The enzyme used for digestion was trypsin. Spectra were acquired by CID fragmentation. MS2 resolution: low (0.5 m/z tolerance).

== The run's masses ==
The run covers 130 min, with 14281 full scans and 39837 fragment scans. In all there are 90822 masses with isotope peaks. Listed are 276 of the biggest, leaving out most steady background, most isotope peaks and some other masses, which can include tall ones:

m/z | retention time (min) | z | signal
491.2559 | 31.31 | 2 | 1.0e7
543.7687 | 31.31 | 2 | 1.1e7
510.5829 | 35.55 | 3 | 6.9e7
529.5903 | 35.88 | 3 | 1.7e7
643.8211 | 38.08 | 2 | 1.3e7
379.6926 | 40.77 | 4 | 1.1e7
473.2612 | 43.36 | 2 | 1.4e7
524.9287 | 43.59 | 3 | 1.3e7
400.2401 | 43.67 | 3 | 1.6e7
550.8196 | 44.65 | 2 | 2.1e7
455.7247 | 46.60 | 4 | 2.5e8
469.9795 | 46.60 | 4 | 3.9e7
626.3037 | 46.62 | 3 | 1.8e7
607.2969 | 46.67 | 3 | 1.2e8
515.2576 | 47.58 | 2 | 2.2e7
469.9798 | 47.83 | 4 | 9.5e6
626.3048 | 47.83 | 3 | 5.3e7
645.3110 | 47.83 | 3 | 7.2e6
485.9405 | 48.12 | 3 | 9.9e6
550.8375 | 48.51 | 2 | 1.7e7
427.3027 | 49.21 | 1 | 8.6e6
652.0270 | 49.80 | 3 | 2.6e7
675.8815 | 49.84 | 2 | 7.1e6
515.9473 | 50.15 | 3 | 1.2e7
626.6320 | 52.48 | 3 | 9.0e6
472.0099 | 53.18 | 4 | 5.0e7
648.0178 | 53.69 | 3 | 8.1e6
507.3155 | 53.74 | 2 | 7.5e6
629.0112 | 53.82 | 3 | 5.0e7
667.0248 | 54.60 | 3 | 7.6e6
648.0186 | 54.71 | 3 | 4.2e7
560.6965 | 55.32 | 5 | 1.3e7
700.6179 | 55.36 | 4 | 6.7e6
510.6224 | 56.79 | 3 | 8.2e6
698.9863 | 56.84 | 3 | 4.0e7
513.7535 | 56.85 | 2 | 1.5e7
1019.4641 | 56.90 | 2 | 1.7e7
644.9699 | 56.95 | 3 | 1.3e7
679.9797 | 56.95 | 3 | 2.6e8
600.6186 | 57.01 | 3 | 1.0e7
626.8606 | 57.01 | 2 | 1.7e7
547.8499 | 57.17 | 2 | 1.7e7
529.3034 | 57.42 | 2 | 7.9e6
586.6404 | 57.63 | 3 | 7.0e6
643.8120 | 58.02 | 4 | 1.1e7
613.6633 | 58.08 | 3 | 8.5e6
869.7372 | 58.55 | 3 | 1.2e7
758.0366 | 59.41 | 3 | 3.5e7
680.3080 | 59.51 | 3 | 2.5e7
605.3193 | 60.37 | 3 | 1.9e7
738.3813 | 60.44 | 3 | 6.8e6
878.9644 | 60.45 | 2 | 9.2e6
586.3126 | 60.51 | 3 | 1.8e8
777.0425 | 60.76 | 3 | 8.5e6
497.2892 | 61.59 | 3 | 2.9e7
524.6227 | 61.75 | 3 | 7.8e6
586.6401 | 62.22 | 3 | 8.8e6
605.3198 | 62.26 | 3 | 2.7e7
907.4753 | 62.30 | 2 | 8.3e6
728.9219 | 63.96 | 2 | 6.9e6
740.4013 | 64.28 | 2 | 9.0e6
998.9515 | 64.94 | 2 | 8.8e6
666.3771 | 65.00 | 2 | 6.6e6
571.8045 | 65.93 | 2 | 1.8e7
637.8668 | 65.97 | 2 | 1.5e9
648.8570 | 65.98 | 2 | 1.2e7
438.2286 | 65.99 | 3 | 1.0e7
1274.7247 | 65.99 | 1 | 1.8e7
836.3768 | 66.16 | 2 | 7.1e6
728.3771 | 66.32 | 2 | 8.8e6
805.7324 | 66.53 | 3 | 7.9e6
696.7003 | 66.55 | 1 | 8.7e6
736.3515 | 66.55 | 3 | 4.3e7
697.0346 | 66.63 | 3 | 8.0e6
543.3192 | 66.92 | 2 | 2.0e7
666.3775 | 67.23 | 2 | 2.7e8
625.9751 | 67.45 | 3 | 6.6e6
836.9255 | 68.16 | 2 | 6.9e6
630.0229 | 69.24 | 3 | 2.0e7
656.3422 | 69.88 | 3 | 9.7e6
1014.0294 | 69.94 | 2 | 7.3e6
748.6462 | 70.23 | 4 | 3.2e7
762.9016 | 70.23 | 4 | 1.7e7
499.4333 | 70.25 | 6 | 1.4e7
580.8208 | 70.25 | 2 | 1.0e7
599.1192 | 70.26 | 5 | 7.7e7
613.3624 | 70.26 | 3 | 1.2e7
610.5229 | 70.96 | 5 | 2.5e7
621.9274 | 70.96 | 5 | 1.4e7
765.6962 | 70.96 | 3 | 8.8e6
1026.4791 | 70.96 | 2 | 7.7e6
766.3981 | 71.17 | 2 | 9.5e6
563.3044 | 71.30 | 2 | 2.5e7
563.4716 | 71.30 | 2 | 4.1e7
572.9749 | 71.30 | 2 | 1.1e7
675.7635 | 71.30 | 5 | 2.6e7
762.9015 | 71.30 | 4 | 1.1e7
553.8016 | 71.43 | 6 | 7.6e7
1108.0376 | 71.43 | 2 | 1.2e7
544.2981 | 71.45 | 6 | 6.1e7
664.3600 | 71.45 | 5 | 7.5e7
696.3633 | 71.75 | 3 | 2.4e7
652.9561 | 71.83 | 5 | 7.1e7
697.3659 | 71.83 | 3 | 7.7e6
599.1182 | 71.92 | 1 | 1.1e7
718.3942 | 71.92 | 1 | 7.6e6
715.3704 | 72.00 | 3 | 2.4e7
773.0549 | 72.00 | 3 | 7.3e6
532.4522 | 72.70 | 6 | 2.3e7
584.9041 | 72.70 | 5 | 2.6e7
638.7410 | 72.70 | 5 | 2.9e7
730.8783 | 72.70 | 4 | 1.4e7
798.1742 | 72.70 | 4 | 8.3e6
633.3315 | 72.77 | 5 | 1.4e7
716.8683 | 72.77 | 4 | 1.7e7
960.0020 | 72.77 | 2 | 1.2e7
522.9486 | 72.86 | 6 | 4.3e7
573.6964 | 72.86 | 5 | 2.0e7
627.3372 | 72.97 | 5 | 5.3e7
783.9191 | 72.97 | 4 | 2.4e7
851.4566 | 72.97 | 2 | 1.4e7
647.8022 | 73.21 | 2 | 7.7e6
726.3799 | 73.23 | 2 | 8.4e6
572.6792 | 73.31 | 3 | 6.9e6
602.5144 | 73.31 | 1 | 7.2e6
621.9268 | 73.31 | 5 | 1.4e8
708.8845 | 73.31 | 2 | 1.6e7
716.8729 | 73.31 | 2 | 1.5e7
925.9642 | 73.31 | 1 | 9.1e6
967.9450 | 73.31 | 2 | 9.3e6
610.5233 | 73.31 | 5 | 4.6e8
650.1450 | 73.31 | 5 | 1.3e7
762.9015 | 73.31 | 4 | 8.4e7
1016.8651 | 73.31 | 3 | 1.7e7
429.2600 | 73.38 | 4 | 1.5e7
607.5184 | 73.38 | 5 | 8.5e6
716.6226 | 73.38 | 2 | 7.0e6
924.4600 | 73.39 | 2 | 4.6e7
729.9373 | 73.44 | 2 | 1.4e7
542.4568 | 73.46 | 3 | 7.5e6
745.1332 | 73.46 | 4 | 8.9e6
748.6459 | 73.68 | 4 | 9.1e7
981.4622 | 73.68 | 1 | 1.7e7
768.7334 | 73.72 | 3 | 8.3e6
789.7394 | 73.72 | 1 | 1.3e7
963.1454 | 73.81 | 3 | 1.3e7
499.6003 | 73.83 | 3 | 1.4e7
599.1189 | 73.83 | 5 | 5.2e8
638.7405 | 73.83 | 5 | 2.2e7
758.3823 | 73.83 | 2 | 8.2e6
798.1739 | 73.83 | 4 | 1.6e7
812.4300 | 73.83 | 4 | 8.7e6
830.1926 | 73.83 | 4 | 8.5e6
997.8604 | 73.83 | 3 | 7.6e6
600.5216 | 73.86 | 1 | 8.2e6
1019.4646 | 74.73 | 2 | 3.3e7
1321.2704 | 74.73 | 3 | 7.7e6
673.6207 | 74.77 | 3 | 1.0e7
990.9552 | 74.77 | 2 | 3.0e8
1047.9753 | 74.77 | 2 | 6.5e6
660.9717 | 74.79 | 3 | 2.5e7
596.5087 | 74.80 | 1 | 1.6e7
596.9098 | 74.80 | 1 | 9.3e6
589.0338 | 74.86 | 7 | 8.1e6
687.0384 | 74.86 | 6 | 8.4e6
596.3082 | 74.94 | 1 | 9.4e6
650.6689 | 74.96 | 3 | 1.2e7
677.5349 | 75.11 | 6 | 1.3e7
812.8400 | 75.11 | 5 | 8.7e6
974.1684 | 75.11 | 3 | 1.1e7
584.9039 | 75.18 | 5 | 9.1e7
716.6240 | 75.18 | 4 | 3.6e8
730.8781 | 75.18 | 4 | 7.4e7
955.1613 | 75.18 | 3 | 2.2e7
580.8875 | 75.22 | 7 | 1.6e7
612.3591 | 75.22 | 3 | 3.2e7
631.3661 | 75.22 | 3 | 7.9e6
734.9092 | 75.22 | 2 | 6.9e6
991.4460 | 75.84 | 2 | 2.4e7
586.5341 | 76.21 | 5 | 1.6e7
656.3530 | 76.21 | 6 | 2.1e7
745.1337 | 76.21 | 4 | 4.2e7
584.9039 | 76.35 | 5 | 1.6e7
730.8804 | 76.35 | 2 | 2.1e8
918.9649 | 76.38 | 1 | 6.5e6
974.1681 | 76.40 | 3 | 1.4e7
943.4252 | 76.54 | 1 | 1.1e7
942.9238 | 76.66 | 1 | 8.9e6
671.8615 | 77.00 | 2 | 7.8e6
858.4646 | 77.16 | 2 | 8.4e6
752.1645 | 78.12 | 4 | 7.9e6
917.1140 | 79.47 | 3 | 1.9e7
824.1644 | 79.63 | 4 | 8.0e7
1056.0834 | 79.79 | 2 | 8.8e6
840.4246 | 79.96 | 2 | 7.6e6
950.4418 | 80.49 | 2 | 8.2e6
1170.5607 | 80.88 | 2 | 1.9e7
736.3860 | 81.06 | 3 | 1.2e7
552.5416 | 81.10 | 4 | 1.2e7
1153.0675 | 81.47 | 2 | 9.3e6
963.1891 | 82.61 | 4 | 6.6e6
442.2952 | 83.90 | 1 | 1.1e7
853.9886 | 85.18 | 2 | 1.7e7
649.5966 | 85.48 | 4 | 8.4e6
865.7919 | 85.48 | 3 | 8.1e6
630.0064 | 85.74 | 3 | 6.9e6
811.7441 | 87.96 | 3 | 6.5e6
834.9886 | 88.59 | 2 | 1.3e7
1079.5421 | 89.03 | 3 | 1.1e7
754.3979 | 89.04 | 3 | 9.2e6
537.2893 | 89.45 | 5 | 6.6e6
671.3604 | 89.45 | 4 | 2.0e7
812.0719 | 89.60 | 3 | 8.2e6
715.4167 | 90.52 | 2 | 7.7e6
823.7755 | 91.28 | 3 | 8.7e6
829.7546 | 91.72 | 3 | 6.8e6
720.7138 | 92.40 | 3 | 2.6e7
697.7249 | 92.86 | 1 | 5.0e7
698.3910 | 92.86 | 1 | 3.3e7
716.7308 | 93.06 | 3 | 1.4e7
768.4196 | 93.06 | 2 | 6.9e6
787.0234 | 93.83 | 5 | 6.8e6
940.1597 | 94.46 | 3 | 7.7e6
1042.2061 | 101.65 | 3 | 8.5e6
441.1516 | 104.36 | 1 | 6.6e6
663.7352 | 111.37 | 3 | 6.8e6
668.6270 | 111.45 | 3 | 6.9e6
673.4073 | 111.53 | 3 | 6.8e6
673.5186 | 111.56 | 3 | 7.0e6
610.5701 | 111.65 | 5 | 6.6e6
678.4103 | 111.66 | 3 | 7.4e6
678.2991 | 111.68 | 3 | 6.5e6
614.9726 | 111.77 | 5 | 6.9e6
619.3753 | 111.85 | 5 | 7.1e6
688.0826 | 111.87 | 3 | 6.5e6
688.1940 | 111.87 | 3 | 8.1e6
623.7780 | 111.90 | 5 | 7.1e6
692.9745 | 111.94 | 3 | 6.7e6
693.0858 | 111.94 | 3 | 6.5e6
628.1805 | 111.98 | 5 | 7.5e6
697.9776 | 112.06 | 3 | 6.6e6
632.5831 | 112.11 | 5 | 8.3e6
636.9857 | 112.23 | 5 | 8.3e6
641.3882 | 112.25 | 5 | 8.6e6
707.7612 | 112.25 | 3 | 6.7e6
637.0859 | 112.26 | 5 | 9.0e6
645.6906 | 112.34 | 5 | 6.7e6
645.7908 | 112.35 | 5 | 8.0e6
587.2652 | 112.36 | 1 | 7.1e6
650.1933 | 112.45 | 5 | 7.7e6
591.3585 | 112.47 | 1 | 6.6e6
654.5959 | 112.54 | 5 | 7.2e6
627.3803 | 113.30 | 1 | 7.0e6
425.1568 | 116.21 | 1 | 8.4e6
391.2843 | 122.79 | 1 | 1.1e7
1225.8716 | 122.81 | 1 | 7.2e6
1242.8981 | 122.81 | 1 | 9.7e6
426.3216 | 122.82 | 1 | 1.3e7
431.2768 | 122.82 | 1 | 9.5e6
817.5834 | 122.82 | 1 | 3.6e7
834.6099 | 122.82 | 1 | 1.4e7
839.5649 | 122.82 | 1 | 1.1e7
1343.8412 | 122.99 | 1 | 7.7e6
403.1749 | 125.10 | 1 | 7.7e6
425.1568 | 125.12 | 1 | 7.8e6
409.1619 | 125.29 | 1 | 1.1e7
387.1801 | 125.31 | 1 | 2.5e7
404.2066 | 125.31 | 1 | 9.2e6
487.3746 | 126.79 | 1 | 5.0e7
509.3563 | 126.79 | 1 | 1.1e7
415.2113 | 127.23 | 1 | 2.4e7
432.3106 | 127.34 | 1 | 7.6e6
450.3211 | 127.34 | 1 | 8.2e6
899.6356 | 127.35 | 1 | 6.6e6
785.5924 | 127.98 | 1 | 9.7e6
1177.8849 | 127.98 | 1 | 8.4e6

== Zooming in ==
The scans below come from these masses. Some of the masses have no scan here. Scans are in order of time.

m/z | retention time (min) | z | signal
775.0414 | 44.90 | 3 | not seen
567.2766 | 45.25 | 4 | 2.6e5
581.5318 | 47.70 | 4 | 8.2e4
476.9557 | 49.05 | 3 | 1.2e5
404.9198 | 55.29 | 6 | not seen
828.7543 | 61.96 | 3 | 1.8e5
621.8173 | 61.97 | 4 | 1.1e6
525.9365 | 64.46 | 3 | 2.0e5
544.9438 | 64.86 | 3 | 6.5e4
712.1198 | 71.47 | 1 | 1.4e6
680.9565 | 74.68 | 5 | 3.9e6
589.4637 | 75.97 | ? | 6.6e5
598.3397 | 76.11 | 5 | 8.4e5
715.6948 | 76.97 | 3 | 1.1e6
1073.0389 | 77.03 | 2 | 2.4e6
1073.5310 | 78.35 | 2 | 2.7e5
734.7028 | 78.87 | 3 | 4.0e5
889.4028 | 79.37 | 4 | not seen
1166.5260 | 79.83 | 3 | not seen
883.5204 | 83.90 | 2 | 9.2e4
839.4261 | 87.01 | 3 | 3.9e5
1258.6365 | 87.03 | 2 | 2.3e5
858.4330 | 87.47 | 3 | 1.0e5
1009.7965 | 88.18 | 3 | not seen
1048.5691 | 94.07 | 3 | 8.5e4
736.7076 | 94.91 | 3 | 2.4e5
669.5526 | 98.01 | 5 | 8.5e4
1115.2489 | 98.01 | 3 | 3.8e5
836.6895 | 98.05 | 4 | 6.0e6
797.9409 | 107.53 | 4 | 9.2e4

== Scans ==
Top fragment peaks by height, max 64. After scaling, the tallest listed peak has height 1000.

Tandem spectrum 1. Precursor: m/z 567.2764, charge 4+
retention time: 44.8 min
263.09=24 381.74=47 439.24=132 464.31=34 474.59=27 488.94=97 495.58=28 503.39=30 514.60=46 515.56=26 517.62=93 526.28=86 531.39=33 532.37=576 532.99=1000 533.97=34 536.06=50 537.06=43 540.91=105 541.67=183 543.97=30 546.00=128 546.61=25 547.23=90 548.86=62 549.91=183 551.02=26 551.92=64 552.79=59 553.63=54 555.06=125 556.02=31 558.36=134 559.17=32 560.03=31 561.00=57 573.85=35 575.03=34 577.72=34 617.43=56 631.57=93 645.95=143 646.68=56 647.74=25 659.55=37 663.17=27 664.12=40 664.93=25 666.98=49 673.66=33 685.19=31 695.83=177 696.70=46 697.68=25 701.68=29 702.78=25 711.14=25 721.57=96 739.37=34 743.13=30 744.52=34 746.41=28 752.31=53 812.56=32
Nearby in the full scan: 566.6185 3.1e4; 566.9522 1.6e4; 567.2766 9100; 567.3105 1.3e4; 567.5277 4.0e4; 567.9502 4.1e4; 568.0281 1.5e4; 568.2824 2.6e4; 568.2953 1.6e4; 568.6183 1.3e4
Best match: HRELPEDVGLDASTAESFHR 99%
Peak assignments: 746.41 = y6; 645.95 = y12(2+); 695.83 = y13(2+); 488.94 = b8(2+); 517.62 = b9(2+); 631.57 = b11(2+)

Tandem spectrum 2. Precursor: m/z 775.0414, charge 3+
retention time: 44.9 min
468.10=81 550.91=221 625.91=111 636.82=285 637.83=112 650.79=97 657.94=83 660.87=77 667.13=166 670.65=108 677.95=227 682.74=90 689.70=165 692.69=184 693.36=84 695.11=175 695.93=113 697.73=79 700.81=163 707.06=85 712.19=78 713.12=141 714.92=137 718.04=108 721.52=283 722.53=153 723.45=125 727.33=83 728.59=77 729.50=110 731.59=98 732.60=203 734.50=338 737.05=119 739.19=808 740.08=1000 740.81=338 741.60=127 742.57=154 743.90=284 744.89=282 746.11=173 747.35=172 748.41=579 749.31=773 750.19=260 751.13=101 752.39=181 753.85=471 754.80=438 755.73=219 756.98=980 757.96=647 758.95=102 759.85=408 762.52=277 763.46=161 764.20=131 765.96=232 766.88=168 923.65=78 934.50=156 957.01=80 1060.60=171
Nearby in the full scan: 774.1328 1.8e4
Best match: no reliable match

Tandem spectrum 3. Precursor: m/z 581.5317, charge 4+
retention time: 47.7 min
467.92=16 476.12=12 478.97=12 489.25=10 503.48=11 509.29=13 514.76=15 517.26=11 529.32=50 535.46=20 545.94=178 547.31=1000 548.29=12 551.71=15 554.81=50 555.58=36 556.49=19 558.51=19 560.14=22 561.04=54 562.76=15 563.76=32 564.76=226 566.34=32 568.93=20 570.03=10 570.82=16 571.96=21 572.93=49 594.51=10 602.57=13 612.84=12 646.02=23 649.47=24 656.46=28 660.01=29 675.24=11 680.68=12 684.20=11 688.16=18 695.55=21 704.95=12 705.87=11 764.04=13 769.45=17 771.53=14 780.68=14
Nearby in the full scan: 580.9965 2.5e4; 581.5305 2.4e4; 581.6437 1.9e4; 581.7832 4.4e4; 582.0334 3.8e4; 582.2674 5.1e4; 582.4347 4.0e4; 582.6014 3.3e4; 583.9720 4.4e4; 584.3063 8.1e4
Best match: unidentified

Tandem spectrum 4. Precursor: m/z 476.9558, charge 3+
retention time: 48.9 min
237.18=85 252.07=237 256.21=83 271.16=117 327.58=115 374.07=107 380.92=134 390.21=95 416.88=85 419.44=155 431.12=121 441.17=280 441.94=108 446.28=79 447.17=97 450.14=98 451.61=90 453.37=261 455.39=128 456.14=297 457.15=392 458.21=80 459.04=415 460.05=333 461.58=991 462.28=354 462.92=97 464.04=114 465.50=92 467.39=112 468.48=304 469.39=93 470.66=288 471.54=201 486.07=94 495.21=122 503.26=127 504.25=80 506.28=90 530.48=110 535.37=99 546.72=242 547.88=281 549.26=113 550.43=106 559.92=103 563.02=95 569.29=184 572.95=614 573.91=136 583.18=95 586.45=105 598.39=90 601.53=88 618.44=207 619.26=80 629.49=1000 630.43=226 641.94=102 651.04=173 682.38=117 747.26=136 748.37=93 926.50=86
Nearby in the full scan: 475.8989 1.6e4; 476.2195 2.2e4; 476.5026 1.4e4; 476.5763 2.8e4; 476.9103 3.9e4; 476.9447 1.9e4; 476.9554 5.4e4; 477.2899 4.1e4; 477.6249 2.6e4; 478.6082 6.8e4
Best match: VLRSILEDLRSK 99%
Peak assignments: 390.21 = y3; 503.26 = y4; 618.44 = y5; 747.26 = y6; 374.07 = y6(2+); 456.14 = b4; 569.29 = b5; 682.38 = b6; 926.50 = b8; 598.39 = b10(2+); 641.94 = b11(2+); 619.26 = y5 M+1

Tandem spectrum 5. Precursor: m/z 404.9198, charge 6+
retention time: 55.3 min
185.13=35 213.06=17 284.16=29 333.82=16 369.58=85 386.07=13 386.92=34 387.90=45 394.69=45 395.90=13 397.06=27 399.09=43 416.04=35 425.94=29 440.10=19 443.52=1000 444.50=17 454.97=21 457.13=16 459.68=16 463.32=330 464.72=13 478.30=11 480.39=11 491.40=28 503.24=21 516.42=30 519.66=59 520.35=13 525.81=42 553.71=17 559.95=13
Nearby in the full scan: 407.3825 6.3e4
Best match: LVHIERPILRIPHLAIHLQR 90%
Peak assignments: 369.58 = y6(2+); 463.32 = b4; 185.13 = a2

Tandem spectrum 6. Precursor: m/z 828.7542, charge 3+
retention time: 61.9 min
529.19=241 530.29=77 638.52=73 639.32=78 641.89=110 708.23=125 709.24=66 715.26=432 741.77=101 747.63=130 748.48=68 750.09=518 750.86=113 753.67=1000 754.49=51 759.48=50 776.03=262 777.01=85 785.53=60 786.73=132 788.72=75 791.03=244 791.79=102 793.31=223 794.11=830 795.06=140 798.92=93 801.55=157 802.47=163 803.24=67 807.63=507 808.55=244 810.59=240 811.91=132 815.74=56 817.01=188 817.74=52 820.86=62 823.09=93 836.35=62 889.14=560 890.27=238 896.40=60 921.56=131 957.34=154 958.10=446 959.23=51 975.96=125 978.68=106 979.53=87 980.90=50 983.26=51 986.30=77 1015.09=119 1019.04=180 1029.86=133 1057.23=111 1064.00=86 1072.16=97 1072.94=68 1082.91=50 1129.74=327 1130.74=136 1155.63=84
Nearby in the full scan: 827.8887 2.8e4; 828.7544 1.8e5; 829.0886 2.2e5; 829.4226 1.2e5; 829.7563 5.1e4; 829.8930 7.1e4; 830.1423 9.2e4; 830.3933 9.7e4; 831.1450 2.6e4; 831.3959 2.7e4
Best match: LIDNDHYDSENIAAIRDGLLAR 99%
Peak assignments: 529.19 = y5; 641.89 = y12(2+); 750.09 = y14(2+); 807.63 = y15(2+); 889.14 = y16(2+); 1015.09 = y18(2+); 1072.16 = y19(2+); 1129.74 = y20(2+); 753.67 = y20(3+); 708.23 = b6; 986.30 = b8; 786.73 = b14(2+); 978.68 = b17(2+); 1155.63 = b21(2+); 715.26 = b12(2+) or y19(3+); 823.09 = precursor-H2O(3+); 530.29 = y5 M+1; 709.24 = b6 M+1

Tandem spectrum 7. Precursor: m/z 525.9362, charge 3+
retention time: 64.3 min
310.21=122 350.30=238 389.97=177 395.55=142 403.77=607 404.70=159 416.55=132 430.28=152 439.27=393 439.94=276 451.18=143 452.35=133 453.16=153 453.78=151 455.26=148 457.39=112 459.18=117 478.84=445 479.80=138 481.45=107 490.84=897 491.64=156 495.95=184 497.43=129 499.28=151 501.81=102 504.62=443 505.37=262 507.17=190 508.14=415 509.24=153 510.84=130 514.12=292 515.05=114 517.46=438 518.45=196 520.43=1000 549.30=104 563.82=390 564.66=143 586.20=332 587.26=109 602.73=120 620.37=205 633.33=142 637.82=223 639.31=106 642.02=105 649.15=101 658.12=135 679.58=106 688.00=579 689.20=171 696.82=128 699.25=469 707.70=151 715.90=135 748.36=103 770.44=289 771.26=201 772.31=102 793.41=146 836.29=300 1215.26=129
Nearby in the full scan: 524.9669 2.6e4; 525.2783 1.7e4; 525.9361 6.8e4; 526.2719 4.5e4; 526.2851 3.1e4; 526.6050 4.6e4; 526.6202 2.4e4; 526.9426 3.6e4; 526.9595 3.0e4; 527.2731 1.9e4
Best match: SPQHGLWALEFYK 99%
Peak assignments: 310.21 = y2; 457.39 = y3; 586.20 = y4; 699.25 = y5; 350.30 = y5(2+); 770.44 = y6; 478.84 = y7(2+); 563.82 = y9(2+); 696.82 = y11(2+); 507.17 = b5; 620.37 = b6; 403.77 = b7(2+); 495.95 = b9(2+); 430.28 = b8-H2O(2+); 439.27 = b8(2+) or y3-H2O; 587.26 = y4 M+1

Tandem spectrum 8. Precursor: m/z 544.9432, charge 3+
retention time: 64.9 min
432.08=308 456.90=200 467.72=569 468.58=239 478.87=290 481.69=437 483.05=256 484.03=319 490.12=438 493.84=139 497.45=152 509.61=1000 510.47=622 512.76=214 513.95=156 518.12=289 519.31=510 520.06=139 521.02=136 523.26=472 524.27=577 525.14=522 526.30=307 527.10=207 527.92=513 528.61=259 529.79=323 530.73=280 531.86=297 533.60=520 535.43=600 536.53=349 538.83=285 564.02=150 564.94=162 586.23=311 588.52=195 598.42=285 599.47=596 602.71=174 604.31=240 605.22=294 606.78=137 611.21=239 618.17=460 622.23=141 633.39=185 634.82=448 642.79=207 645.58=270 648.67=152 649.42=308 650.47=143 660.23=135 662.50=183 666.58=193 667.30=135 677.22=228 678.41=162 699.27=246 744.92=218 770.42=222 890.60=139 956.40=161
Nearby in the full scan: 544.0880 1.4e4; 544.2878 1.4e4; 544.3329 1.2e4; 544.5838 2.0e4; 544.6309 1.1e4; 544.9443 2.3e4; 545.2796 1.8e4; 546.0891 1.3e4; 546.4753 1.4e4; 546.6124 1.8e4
Against scan 7, the neutral mass is about 57.02 Da heavier. Recurring here: that scan's y4, y5, y6 and y7(2+). Shifted by that mass, divided by the ion's charge: scan 7's b6 to 677.22, b7(2+) to 432.08, b9(2+) to 524.27.
Best match: [Carbamidomethyl]-SPQHGLWALEFYK 60%; else SPQH[Carbamidomethyl]GLWALEFYK 10%
Same sequence; the site is what is uncertain.
Peak assignments (first sequence): 586.23 = y4; 699.27 = y5; 770.42 = y6; 956.40 = y7; 478.87 = y7(2+); 535.43 = y8(2+); 744.92 = y12(2+); 677.22 = b6; 432.08 = b7(2+); 467.72 = b8(2+); 524.27 = b9(2+); 662.50 = b11(2+)

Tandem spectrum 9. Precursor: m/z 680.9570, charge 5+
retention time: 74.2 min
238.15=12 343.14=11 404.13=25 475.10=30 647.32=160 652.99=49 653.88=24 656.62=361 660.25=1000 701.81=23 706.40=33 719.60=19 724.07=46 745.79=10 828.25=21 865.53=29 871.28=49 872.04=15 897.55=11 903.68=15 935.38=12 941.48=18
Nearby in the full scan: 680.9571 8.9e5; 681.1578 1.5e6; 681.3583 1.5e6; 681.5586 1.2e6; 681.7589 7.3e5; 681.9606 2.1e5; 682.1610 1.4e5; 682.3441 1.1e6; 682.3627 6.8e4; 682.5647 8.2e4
Best match: EGISQEALHTQMLTAVQEISHLIE[Carbamidomethyl]PLASAAR 10%; else [Carbamidomethyl]-EGISQEALHTQMLTAVQEISHLIEPLASAAR 10%; else EGISQEALHTQMLTAVQEISH[Carbamidomethyl]LIEPLASAAR 10%; else EGISQEALH[Carbamidomethyl]TQMLTAVQEISHLIEPLASAAR 5%
Same sequence; the site is what is uncertain.
Peak assignments (first sequence): 404.13 = y4; 475.10 = y5; 871.28 = y8; 828.25 = b8

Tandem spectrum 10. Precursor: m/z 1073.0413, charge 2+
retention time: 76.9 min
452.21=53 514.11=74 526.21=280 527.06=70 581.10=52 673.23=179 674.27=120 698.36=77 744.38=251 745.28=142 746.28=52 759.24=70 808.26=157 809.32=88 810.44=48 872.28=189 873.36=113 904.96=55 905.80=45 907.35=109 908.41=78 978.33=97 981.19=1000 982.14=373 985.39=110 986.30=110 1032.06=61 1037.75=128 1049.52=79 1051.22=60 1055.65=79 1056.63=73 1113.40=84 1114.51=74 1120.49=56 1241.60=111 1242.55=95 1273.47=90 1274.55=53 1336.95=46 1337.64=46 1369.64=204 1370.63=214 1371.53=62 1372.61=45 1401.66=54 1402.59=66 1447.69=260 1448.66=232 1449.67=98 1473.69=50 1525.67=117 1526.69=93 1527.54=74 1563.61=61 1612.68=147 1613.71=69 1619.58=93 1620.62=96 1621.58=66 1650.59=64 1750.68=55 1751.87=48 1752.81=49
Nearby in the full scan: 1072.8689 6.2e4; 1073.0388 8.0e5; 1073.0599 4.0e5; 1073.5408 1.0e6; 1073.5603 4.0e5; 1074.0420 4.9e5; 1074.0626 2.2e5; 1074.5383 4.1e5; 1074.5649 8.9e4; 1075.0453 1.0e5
Best match: FANSLSGVQQQLQAFSTYR 99%
Peak assignments: 526.21 = y4; 673.23 = y5; 744.38 = y6; 872.28 = y7; 985.39 = y8; 1113.40 = y9; 1241.60 = y10; 1369.64 = y11; 1525.67 = y13; 1612.68 = y14; 907.35 = y16(2+); 1273.47 = b12; 1401.66 = b13; 1619.58 = b15; 759.24 = b8-NH3; 527.06 = y4 M+1; 745.28 = y6 M+1; 873.36 = y7 M+1; 1114.51 = y9 M+1; 1242.55 = y10 M+1; 1274.55 = b12 M+1; 1370.63 = y11 M+1; 1526.69 = y13 M+1; 1613.71 = y14 M+1; 1620.62 = b15 M+1

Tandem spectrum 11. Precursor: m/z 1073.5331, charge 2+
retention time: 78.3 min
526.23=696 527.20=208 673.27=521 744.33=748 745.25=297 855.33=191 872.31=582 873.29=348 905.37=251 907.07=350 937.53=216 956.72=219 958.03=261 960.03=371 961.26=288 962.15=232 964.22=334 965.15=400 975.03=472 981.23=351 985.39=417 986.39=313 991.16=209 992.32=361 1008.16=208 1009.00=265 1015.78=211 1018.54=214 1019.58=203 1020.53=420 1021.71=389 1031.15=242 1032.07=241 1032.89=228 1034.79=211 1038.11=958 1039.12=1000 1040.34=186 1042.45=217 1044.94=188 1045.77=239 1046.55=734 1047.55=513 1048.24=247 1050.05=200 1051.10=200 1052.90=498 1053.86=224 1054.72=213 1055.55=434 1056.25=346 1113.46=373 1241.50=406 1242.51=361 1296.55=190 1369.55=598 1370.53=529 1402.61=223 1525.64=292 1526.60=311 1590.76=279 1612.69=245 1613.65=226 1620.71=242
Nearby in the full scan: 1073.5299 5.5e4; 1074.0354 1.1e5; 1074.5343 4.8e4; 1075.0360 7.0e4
Against scan 10, this peptide measures about 0.98 Da heavier. Recurring here: that scan's y7, y8, y9, y10, y11, y13, y14 and y16(2+).
Best match: FAN[Deamidated]SLSGVQQQLQAFSTYR 65%; else FANSLSGVQ[Deamidated]QQLQAFSTYR 20%
Same sequence; the site is what is uncertain.
Peak assignments (first sequence): 526.23 = y4; 673.27 = y5; 744.33 = y6; 872.31 = y7; 985.39 = y8; 1113.46 = y9; 1241.50 = y10; 1369.55 = y11; 1525.64 = y13; 1612.69 = y14; 907.07 = y16(2+); 905.37 = b9; 1402.61 = b13; 1620.71 = b15; 855.33 = y7-NH3; 527.20 = y4 M+1; 745.25 = y6 M+1; 873.29 = y7 M+1; 986.39 = y8 M+1; 1242.51 = y10 M+1; 1370.53 = y11 M+1; 1526.60 = y13 M+1; 1613.65 = y14 M+1

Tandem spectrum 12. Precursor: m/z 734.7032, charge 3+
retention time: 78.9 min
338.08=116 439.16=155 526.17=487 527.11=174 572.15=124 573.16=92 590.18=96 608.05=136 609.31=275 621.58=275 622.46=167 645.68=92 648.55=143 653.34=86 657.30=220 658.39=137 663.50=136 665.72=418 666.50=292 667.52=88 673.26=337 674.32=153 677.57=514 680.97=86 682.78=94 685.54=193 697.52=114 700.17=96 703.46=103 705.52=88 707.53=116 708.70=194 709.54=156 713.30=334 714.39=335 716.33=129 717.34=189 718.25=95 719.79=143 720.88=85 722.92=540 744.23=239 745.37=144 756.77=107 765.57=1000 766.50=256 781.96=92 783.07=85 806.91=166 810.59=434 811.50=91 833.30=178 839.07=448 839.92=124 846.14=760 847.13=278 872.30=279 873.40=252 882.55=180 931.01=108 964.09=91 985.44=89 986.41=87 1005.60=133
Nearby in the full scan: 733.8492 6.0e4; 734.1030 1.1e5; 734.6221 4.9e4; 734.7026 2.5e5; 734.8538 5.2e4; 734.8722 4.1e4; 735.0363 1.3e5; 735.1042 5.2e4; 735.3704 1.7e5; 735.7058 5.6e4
Relative to scan 10, the neutral mass is about 57.02 Da heavier. Recurring here: scan 10's y4, y5, y6, y7 and y8.
Best match: [Carbamidomethyl]-FANSLSGVQQQLQAFSTYR 65%
Peak assignments: 338.08 = y2; 439.16 = y3; 526.17 = y4; 673.26 = y5; 744.23 = y6; 872.30 = y7; 985.44 = y8; 685.54 = y11(2+); 806.91 = y14(2+); 964.09 = y17(2+); 590.18 = b5; 833.30 = b8; 609.31 = b11(2+); 665.72 = b12(2+); 765.57 = b14(2+); 839.07 = b15(2+); 882.55 = b16(2+); 572.15 = b5-H2O; 527.11 = y4 M+1; 674.32 = y5 M+1; 745.37 = y6 M+1

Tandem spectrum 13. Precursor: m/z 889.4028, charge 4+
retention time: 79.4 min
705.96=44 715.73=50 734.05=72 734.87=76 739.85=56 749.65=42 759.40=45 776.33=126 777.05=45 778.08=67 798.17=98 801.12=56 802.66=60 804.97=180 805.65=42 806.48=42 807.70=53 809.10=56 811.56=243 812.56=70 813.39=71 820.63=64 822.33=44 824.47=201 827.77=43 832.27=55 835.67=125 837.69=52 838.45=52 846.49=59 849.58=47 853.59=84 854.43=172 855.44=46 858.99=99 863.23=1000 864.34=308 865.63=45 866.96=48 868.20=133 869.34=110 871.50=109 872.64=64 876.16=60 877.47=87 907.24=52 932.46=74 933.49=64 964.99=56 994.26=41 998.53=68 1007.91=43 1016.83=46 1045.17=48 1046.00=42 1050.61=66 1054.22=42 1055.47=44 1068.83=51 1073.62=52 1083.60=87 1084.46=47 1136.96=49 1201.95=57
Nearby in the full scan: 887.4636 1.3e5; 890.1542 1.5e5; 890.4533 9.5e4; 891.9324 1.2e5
Best match: [Carbamidomethyl]-AHC[Carbamidomethyl]LSEVEHDTMPADLPAIAADFVEDQEVC[Carbamidomethyl]K 50%; else AH[Carbamidomethyl]C[Carbamidomethyl]LSEVEHDTMPADLPAIAADFVEDQEVC[Carbamidomethyl]K 10%
Same sequence; the site is what is uncertain.
Peak assignments (first sequence): 798.17 = y14(2+); 854.43 = b7; 1083.60 = b29(3+); 855.44 = b7 M+1

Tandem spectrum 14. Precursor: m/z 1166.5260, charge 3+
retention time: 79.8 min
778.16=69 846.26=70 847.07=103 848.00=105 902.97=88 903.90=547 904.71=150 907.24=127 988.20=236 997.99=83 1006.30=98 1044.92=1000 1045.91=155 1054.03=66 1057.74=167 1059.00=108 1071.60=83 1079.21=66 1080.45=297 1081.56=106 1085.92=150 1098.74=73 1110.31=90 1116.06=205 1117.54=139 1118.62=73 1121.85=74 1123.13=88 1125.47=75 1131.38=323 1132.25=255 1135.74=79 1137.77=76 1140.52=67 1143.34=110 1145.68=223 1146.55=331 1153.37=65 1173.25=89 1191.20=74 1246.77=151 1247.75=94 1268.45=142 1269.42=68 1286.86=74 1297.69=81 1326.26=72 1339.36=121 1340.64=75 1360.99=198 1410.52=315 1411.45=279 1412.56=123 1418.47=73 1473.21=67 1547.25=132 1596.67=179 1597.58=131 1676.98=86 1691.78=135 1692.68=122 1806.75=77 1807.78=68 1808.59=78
Best match: AHC[Carbamidomethyl]LSEVEHDTMPADLPAIAADFVEDQEVC[Carbamidomethyl]K 99%
Peak assignments: 778.16 = y6; 907.24 = y7; 1006.30 = y8; 1153.37 = y9; 1268.45 = y10; 1339.36 = y11; 1691.78 = y15; 846.26 = y15(2+); 902.97 = y16(2+); 1110.31 = y20(2+); 1806.75 = b16; 903.90 = b16(2+); 988.20 = b18(2+); 1080.45 = b20(2+); 1173.25 = b22(2+); 1246.77 = b23(2+); 1360.99 = b25(2+); 1596.67 = b29(2+); 1473.21 = b27-H2O(2+); 1044.92 = y19(2+) or b19(2+); 1410.52 = y12 or b12; 1269.42 = y10 M+1; 1692.68 = y15 M+1; 1807.78 = b16 M+1

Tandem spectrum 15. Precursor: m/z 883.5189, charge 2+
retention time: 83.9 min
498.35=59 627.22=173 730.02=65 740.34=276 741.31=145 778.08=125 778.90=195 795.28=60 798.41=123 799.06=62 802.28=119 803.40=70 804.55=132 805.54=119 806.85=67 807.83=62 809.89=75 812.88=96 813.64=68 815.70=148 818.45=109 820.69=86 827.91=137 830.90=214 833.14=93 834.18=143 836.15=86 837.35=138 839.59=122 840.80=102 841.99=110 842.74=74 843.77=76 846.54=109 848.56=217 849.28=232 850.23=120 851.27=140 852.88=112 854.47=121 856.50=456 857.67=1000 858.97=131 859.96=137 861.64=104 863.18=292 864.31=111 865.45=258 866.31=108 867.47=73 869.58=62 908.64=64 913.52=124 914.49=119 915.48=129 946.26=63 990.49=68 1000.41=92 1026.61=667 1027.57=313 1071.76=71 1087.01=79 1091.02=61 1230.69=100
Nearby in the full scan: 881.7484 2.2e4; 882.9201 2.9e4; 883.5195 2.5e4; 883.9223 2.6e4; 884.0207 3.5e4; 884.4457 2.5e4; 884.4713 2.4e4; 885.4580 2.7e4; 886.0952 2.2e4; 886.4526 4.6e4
Best match: IEIAEAIPAEGLVSILK 90%
Peak assignments: 1026.61 = y10; 627.22 = b6; 740.34 = b7; 837.35 = b8; 908.64 = b9; 741.31 = b7 M+1; 1027.57 = y10 M+1

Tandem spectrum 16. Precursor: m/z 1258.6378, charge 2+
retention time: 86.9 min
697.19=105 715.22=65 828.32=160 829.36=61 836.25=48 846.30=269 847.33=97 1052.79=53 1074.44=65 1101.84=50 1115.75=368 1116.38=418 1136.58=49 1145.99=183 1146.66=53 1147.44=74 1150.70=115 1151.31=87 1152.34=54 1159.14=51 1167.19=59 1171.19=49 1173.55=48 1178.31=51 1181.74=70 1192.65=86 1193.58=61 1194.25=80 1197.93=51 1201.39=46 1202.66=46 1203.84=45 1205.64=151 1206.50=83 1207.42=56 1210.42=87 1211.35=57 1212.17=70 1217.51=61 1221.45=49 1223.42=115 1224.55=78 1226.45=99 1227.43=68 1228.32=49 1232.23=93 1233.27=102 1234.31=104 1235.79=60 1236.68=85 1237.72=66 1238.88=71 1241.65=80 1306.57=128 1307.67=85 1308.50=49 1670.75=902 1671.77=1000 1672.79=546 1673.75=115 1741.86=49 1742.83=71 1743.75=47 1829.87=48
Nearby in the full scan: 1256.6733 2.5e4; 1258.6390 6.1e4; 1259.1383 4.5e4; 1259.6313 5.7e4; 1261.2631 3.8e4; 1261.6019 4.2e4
Best match: LSLVC[Carbamidomethyl]DSAPGPITMDLTGDLEALK 90%
Peak assignments: 1074.44 = y10; 1205.64 = y11; 1306.57 = y12; 1670.75 = y16; 1741.86 = y17; 1210.42 = b12; 828.32 = b8-H2O or y8-H2O; 846.30 = b8 or y8; 1206.50 = y11 M+1; 1211.35 = b12 M+1; 1307.67 = y12 M+1; 1671.77 = y16 M+1

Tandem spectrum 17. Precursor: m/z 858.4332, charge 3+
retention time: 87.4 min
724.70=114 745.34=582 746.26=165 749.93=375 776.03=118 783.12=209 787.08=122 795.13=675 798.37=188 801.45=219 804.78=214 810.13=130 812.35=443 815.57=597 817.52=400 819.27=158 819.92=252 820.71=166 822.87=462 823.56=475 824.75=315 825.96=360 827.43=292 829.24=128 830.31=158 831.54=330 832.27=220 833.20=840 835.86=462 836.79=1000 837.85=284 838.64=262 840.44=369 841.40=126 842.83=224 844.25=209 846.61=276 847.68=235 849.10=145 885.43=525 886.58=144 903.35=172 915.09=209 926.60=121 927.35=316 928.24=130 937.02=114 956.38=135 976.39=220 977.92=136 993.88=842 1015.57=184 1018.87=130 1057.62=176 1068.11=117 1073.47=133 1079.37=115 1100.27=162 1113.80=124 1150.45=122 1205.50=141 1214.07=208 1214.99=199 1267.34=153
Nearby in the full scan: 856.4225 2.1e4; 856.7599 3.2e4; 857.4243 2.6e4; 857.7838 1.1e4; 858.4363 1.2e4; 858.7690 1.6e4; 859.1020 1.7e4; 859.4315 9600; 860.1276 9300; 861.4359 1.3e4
Best match: [Carbamidomethyl]-LSLVC[Carbamidomethyl]DSAPGPITMDLTGDLEALK 30%
Peak assignments: 846.61 = y8; 1205.50 = y11; 835.86 = y16(2+); 832.27 = b7; 903.35 = b8; 1214.07 = b23(2+); 885.43 = b8-H2O; 745.34 = y7 or b6; 915.09 = y18(2+) or b17(2+); 886.58 = b8-H2O M+1

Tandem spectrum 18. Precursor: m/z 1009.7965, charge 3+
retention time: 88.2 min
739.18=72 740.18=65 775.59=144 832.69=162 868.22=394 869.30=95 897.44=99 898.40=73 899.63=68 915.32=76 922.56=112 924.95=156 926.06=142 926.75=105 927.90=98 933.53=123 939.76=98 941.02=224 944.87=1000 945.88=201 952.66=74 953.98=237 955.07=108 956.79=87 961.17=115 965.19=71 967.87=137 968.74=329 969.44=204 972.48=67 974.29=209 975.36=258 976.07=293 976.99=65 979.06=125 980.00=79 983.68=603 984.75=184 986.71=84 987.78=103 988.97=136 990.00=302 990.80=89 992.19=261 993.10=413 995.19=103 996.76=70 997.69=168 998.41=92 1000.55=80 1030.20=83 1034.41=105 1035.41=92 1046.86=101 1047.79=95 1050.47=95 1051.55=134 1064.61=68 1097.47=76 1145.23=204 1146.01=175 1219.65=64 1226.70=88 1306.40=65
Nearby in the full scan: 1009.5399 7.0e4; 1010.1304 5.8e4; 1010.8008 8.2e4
Best match: SFVQNYPVVSIEDPFDQDD[Carbamidomethyl]WGAWQK 10%; else SFVQNYPVVSIEDPFDQD[Carbamidomethyl]DWGAWQK 10%; else SFVQNYPVVSIED[Carbamidomethyl]PFDQDDWGAWQK 5%; else SFVQNYPVVSIEDPFD[Carbamidomethyl]QDDWGAWQK 5%
Same sequence; the site is what is uncertain.
Peak assignments (first sequence): 897.44 = y14(2+); 953.98 = y15(2+); 997.69 = y16(2+); 1145.23 = y19(2+); 1226.70 = y20(2+); 739.18 = b6; 1034.41 = b9; 983.68 = b17(2+); 775.59 = y12(2+) or y6

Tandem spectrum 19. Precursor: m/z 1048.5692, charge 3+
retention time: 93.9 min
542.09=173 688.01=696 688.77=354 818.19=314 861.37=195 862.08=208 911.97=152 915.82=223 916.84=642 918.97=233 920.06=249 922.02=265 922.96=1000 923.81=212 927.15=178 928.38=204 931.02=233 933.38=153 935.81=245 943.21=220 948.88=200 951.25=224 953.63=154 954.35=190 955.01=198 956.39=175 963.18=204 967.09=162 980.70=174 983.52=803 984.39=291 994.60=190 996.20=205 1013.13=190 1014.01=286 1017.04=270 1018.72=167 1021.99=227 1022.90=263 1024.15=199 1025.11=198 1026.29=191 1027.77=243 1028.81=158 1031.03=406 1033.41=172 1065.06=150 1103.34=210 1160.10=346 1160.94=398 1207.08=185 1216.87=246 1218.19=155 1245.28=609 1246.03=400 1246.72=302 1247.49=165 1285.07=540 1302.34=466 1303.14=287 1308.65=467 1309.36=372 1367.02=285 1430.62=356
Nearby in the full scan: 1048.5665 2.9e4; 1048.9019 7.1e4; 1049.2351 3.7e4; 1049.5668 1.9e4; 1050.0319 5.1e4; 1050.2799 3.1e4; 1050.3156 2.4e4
Best match: [Carbamidomethyl]-NLQELGLNQNQLSFLPANLFSSLRELK 25%; else NLQE[Carbamidomethyl]LGLNQNQLSFLPANLFSSLRELK 5%
Same sequence; the site is what is uncertain.
Peak assignments (first sequence): 688.01 = y12(2+); 818.19 = y14(2+); 861.37 = y15(2+); 1103.34 = y19(2+); 1160.10 = y20(2+); 1216.87 = y21(2+); 1245.28 = y22(2+); 1430.62 = y25(2+); 542.09 = b4

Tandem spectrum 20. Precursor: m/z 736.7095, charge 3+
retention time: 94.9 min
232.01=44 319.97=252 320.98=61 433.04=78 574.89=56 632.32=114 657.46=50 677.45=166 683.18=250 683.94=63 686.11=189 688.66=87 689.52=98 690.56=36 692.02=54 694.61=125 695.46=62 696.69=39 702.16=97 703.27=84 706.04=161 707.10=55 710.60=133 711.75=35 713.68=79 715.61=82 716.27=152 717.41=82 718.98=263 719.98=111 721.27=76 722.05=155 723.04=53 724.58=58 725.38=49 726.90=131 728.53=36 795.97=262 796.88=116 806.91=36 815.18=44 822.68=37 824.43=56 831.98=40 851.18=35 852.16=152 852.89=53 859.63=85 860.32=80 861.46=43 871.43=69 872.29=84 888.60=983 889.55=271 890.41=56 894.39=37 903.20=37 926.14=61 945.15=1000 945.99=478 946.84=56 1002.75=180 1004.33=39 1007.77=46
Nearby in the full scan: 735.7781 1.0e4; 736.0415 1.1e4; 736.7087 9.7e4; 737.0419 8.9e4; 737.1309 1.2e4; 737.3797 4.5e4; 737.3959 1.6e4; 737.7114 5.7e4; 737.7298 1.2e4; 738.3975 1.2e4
Best match: [Carbamidomethyl]-FDLGQDVIDFTGHALALYR 85%
Peak assignments: 706.04 = y6; 632.32 = y11(2+); 688.66 = y12(2+); 795.97 = y14(2+); 859.63 = y15(2+); 888.60 = y16(2+); 1002.75 = y18(2+); 683.18 = b12(2+); 815.18 = b7-NH3; 319.97 = b2 or y2-H2O; 945.15 = b8 or y17(2+); 707.10 = y6 M+1

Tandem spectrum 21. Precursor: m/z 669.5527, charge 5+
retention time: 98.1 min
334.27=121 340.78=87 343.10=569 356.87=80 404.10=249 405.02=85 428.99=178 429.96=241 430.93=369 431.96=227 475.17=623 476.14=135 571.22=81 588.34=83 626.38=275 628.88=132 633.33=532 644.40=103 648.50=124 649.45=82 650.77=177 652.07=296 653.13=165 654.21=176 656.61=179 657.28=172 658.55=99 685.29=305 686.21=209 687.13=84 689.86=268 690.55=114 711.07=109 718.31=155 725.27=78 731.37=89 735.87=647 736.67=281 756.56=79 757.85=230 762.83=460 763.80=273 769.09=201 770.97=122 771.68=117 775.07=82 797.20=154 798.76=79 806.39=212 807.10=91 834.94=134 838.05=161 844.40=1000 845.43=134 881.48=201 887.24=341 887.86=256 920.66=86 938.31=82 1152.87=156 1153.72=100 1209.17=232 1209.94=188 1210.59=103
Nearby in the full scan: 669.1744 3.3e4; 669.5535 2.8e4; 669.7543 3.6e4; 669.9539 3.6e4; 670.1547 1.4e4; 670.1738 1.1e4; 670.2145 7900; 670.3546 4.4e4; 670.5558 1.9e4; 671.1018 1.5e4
Best match: EGISQEALHTQMLTAVQEISHLIEPLASAAR 90%
Peak assignments: 404.10 = y4; 475.17 = y5; 588.34 = y6; 685.29 = y7; 343.10 = y7(2+); 644.40 = b6; 1152.87 = b21(2+); 1209.17 = b22(2+); 844.40 = b23(3+); 887.24 = b24(3+); 571.22 = y6-NH3; 405.02 = y4 M+1; 476.14 = y5 M+1

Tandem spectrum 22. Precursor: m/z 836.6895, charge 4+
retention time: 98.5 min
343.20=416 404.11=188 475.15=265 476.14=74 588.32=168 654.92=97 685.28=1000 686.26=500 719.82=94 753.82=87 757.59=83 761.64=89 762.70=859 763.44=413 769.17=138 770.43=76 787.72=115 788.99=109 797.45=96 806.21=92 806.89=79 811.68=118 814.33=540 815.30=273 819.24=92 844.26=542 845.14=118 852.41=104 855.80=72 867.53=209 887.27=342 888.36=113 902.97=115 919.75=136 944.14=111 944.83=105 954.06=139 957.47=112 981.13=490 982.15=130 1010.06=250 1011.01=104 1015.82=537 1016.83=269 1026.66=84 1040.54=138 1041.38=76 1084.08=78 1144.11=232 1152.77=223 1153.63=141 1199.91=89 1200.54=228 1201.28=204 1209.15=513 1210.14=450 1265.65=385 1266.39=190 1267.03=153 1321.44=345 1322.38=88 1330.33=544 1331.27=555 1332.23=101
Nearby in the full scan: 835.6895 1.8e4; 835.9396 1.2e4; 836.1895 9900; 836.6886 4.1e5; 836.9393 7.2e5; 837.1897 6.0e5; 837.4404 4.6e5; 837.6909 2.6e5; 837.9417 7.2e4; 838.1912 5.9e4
Same neutral mass as scan 21, in a different charge state and at about the same time. Recurring here: that scan's b22(2+), b23(3+), b24(3+), y4, y5, y6, y7 and y7(2+).
Best match: EGISQEALHTQMLTAVQEISHLIEPLASAAR 99%
Peak assignments: 404.11 = y4; 475.15 = y5; 588.32 = y6; 685.28 = y7; 343.20 = y7(2+); 814.33 = y8; 753.82 = y14(2+); 867.53 = y16(2+); 902.97 = y17(2+); 1015.82 = y28(3+); 719.82 = b13(2+); 770.43 = b14(2+); 806.21 = b15(2+); 855.80 = b16(2+); 1084.08 = b20(2+); 1152.77 = b21(2+); 1209.15 = b22(2+); 1265.65 = b23(2+); 844.26 = b23(3+); 1330.33 = b24(2+); 887.27 = b24(3+); 981.13 = b27(3+); 919.75 = b17(2+) or b25(3+); 1010.06 = y19(2+) or b28(3+); 1040.54 = y10 or b19(2+); 476.14 = y5 M+1; 686.26 = y7 M+1; 815.30 = y8 M+1

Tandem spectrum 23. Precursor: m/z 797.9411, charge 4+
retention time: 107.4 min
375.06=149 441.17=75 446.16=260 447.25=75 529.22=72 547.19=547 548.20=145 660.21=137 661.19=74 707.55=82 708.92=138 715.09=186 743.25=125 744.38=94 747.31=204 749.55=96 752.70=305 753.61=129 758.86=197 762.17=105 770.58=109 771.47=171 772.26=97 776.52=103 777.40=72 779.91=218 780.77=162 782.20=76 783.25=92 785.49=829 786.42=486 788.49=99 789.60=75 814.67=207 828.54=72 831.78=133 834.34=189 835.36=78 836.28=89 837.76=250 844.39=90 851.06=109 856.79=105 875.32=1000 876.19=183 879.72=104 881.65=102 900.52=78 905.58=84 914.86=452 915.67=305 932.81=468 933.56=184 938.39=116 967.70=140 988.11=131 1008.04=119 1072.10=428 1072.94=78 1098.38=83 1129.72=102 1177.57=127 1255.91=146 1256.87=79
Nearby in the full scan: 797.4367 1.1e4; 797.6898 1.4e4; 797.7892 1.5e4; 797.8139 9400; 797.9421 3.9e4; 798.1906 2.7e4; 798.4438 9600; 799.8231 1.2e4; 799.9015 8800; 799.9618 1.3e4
Best match: NLDIERPTYTNLNRLISQIVSSITASLR via the M+1 peak 60%; else N[Deamidated]LDIERPTYTNLNRLISQIVSSITASLR 10%; else NLDIERPTYTN[Deamidated]LNRLISQIVSSITASLR 5%; else NLDIERPTYTNLN[Deamidated]RLISQIVSSITASLR 5%
Peak assignments (first sequence): 375.06 = y3; 446.16 = y4; 547.19 = y5; 660.21 = y6; 747.31 = y7; 834.34 = y8; 933.56 = y9; 879.72 = y16(2+); 851.06 = b14(2+); 752.70 = b19(3+); 1177.57 = b20(2+); 785.49 = b20(3+); 814.67 = b21(3+); 914.86 = b24(3+); 529.22 = y5-H2O; 447.25 = y4 M+1; 548.20 = y5 M+1; 661.19 = y6 M+1; 835.36 = y8 M+1

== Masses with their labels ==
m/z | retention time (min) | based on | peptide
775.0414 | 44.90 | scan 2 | unknown
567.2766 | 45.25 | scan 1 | HRELPEDVGLDASTAESFHR
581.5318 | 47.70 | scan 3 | unknown
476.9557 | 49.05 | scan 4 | VLRSILEDLRSK
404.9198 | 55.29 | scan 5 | LVHIERPILRIPHLAIHLQR
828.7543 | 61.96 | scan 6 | LIDNDHYDSENIAAIRDGLLAR
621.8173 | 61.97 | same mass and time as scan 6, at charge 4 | LIDNDHYDSENIAAIRDGLLAR
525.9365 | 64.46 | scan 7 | SPQHGLWALEFYK
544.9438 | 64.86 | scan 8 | [Carbamidomethyl]-SPQHGLWALEFYK (uncertain)
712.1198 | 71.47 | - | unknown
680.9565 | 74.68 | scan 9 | EGISQEALHTQMLTAVQEISHLIE[Carbamidomethyl]PLASAAR (only a guess)
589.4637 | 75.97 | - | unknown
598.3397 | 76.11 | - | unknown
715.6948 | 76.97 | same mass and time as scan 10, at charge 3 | FANSLSGVQQQLQAFSTYR
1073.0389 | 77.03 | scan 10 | FANSLSGVQQQLQAFSTYR
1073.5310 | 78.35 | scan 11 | FAN[Deamidated]SLSGVQQQLQAFSTYR (site uncertain)
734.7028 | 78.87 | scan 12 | [Carbamidomethyl]-FANSLSGVQQQLQAFSTYR (uncertain)
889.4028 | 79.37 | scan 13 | [Carbamidomethyl]-AHC[Carbamidomethyl]LSEVEHDTMPADLPAIAADFVEDQEVC[Carbamidomethyl]K (uncertain)
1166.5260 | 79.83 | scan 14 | AHC[Carbamidomethyl]LSEVEHDTMPADLPAIAADFVEDQEVC[Carbamidomethyl]K
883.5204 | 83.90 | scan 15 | IEIAEAIPAEGLVSILK
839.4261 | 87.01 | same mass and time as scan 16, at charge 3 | LSLVC[Carbamidomethyl]DSAPGPITMDLTGDLEALK
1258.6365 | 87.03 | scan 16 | LSLVC[Carbamidomethyl]DSAPGPITMDLTGDLEALK
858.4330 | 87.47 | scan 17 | [Carbamidomethyl]-LSLVC[Carbamidomethyl]DSAPGPITMDLTGDLEALK (only a guess)
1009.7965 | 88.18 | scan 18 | SFVQNYPVVSIEDPFDQDD[Carbamidomethyl]WGAWQK (only a guess)
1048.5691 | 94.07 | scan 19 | [Carbamidomethyl]-NLQELGLNQNQLSFLPANLFSSLRELK (only a guess)
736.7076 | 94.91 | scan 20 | [Carbamidomethyl]-FDLGQDVIDFTGHALALYR
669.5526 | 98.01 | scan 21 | EGISQEALHTQMLTAVQEISHLIEPLASAAR
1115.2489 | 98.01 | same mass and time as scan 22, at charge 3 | EGISQEALHTQMLTAVQEISHLIEPLASAAR
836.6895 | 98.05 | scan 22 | EGISQEALHTQMLTAVQEISHLIEPLASAAR
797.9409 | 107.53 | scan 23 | NLDIERPTYTNLNRLISQIVSSITASLR via the M+1 peak (modification uncertain)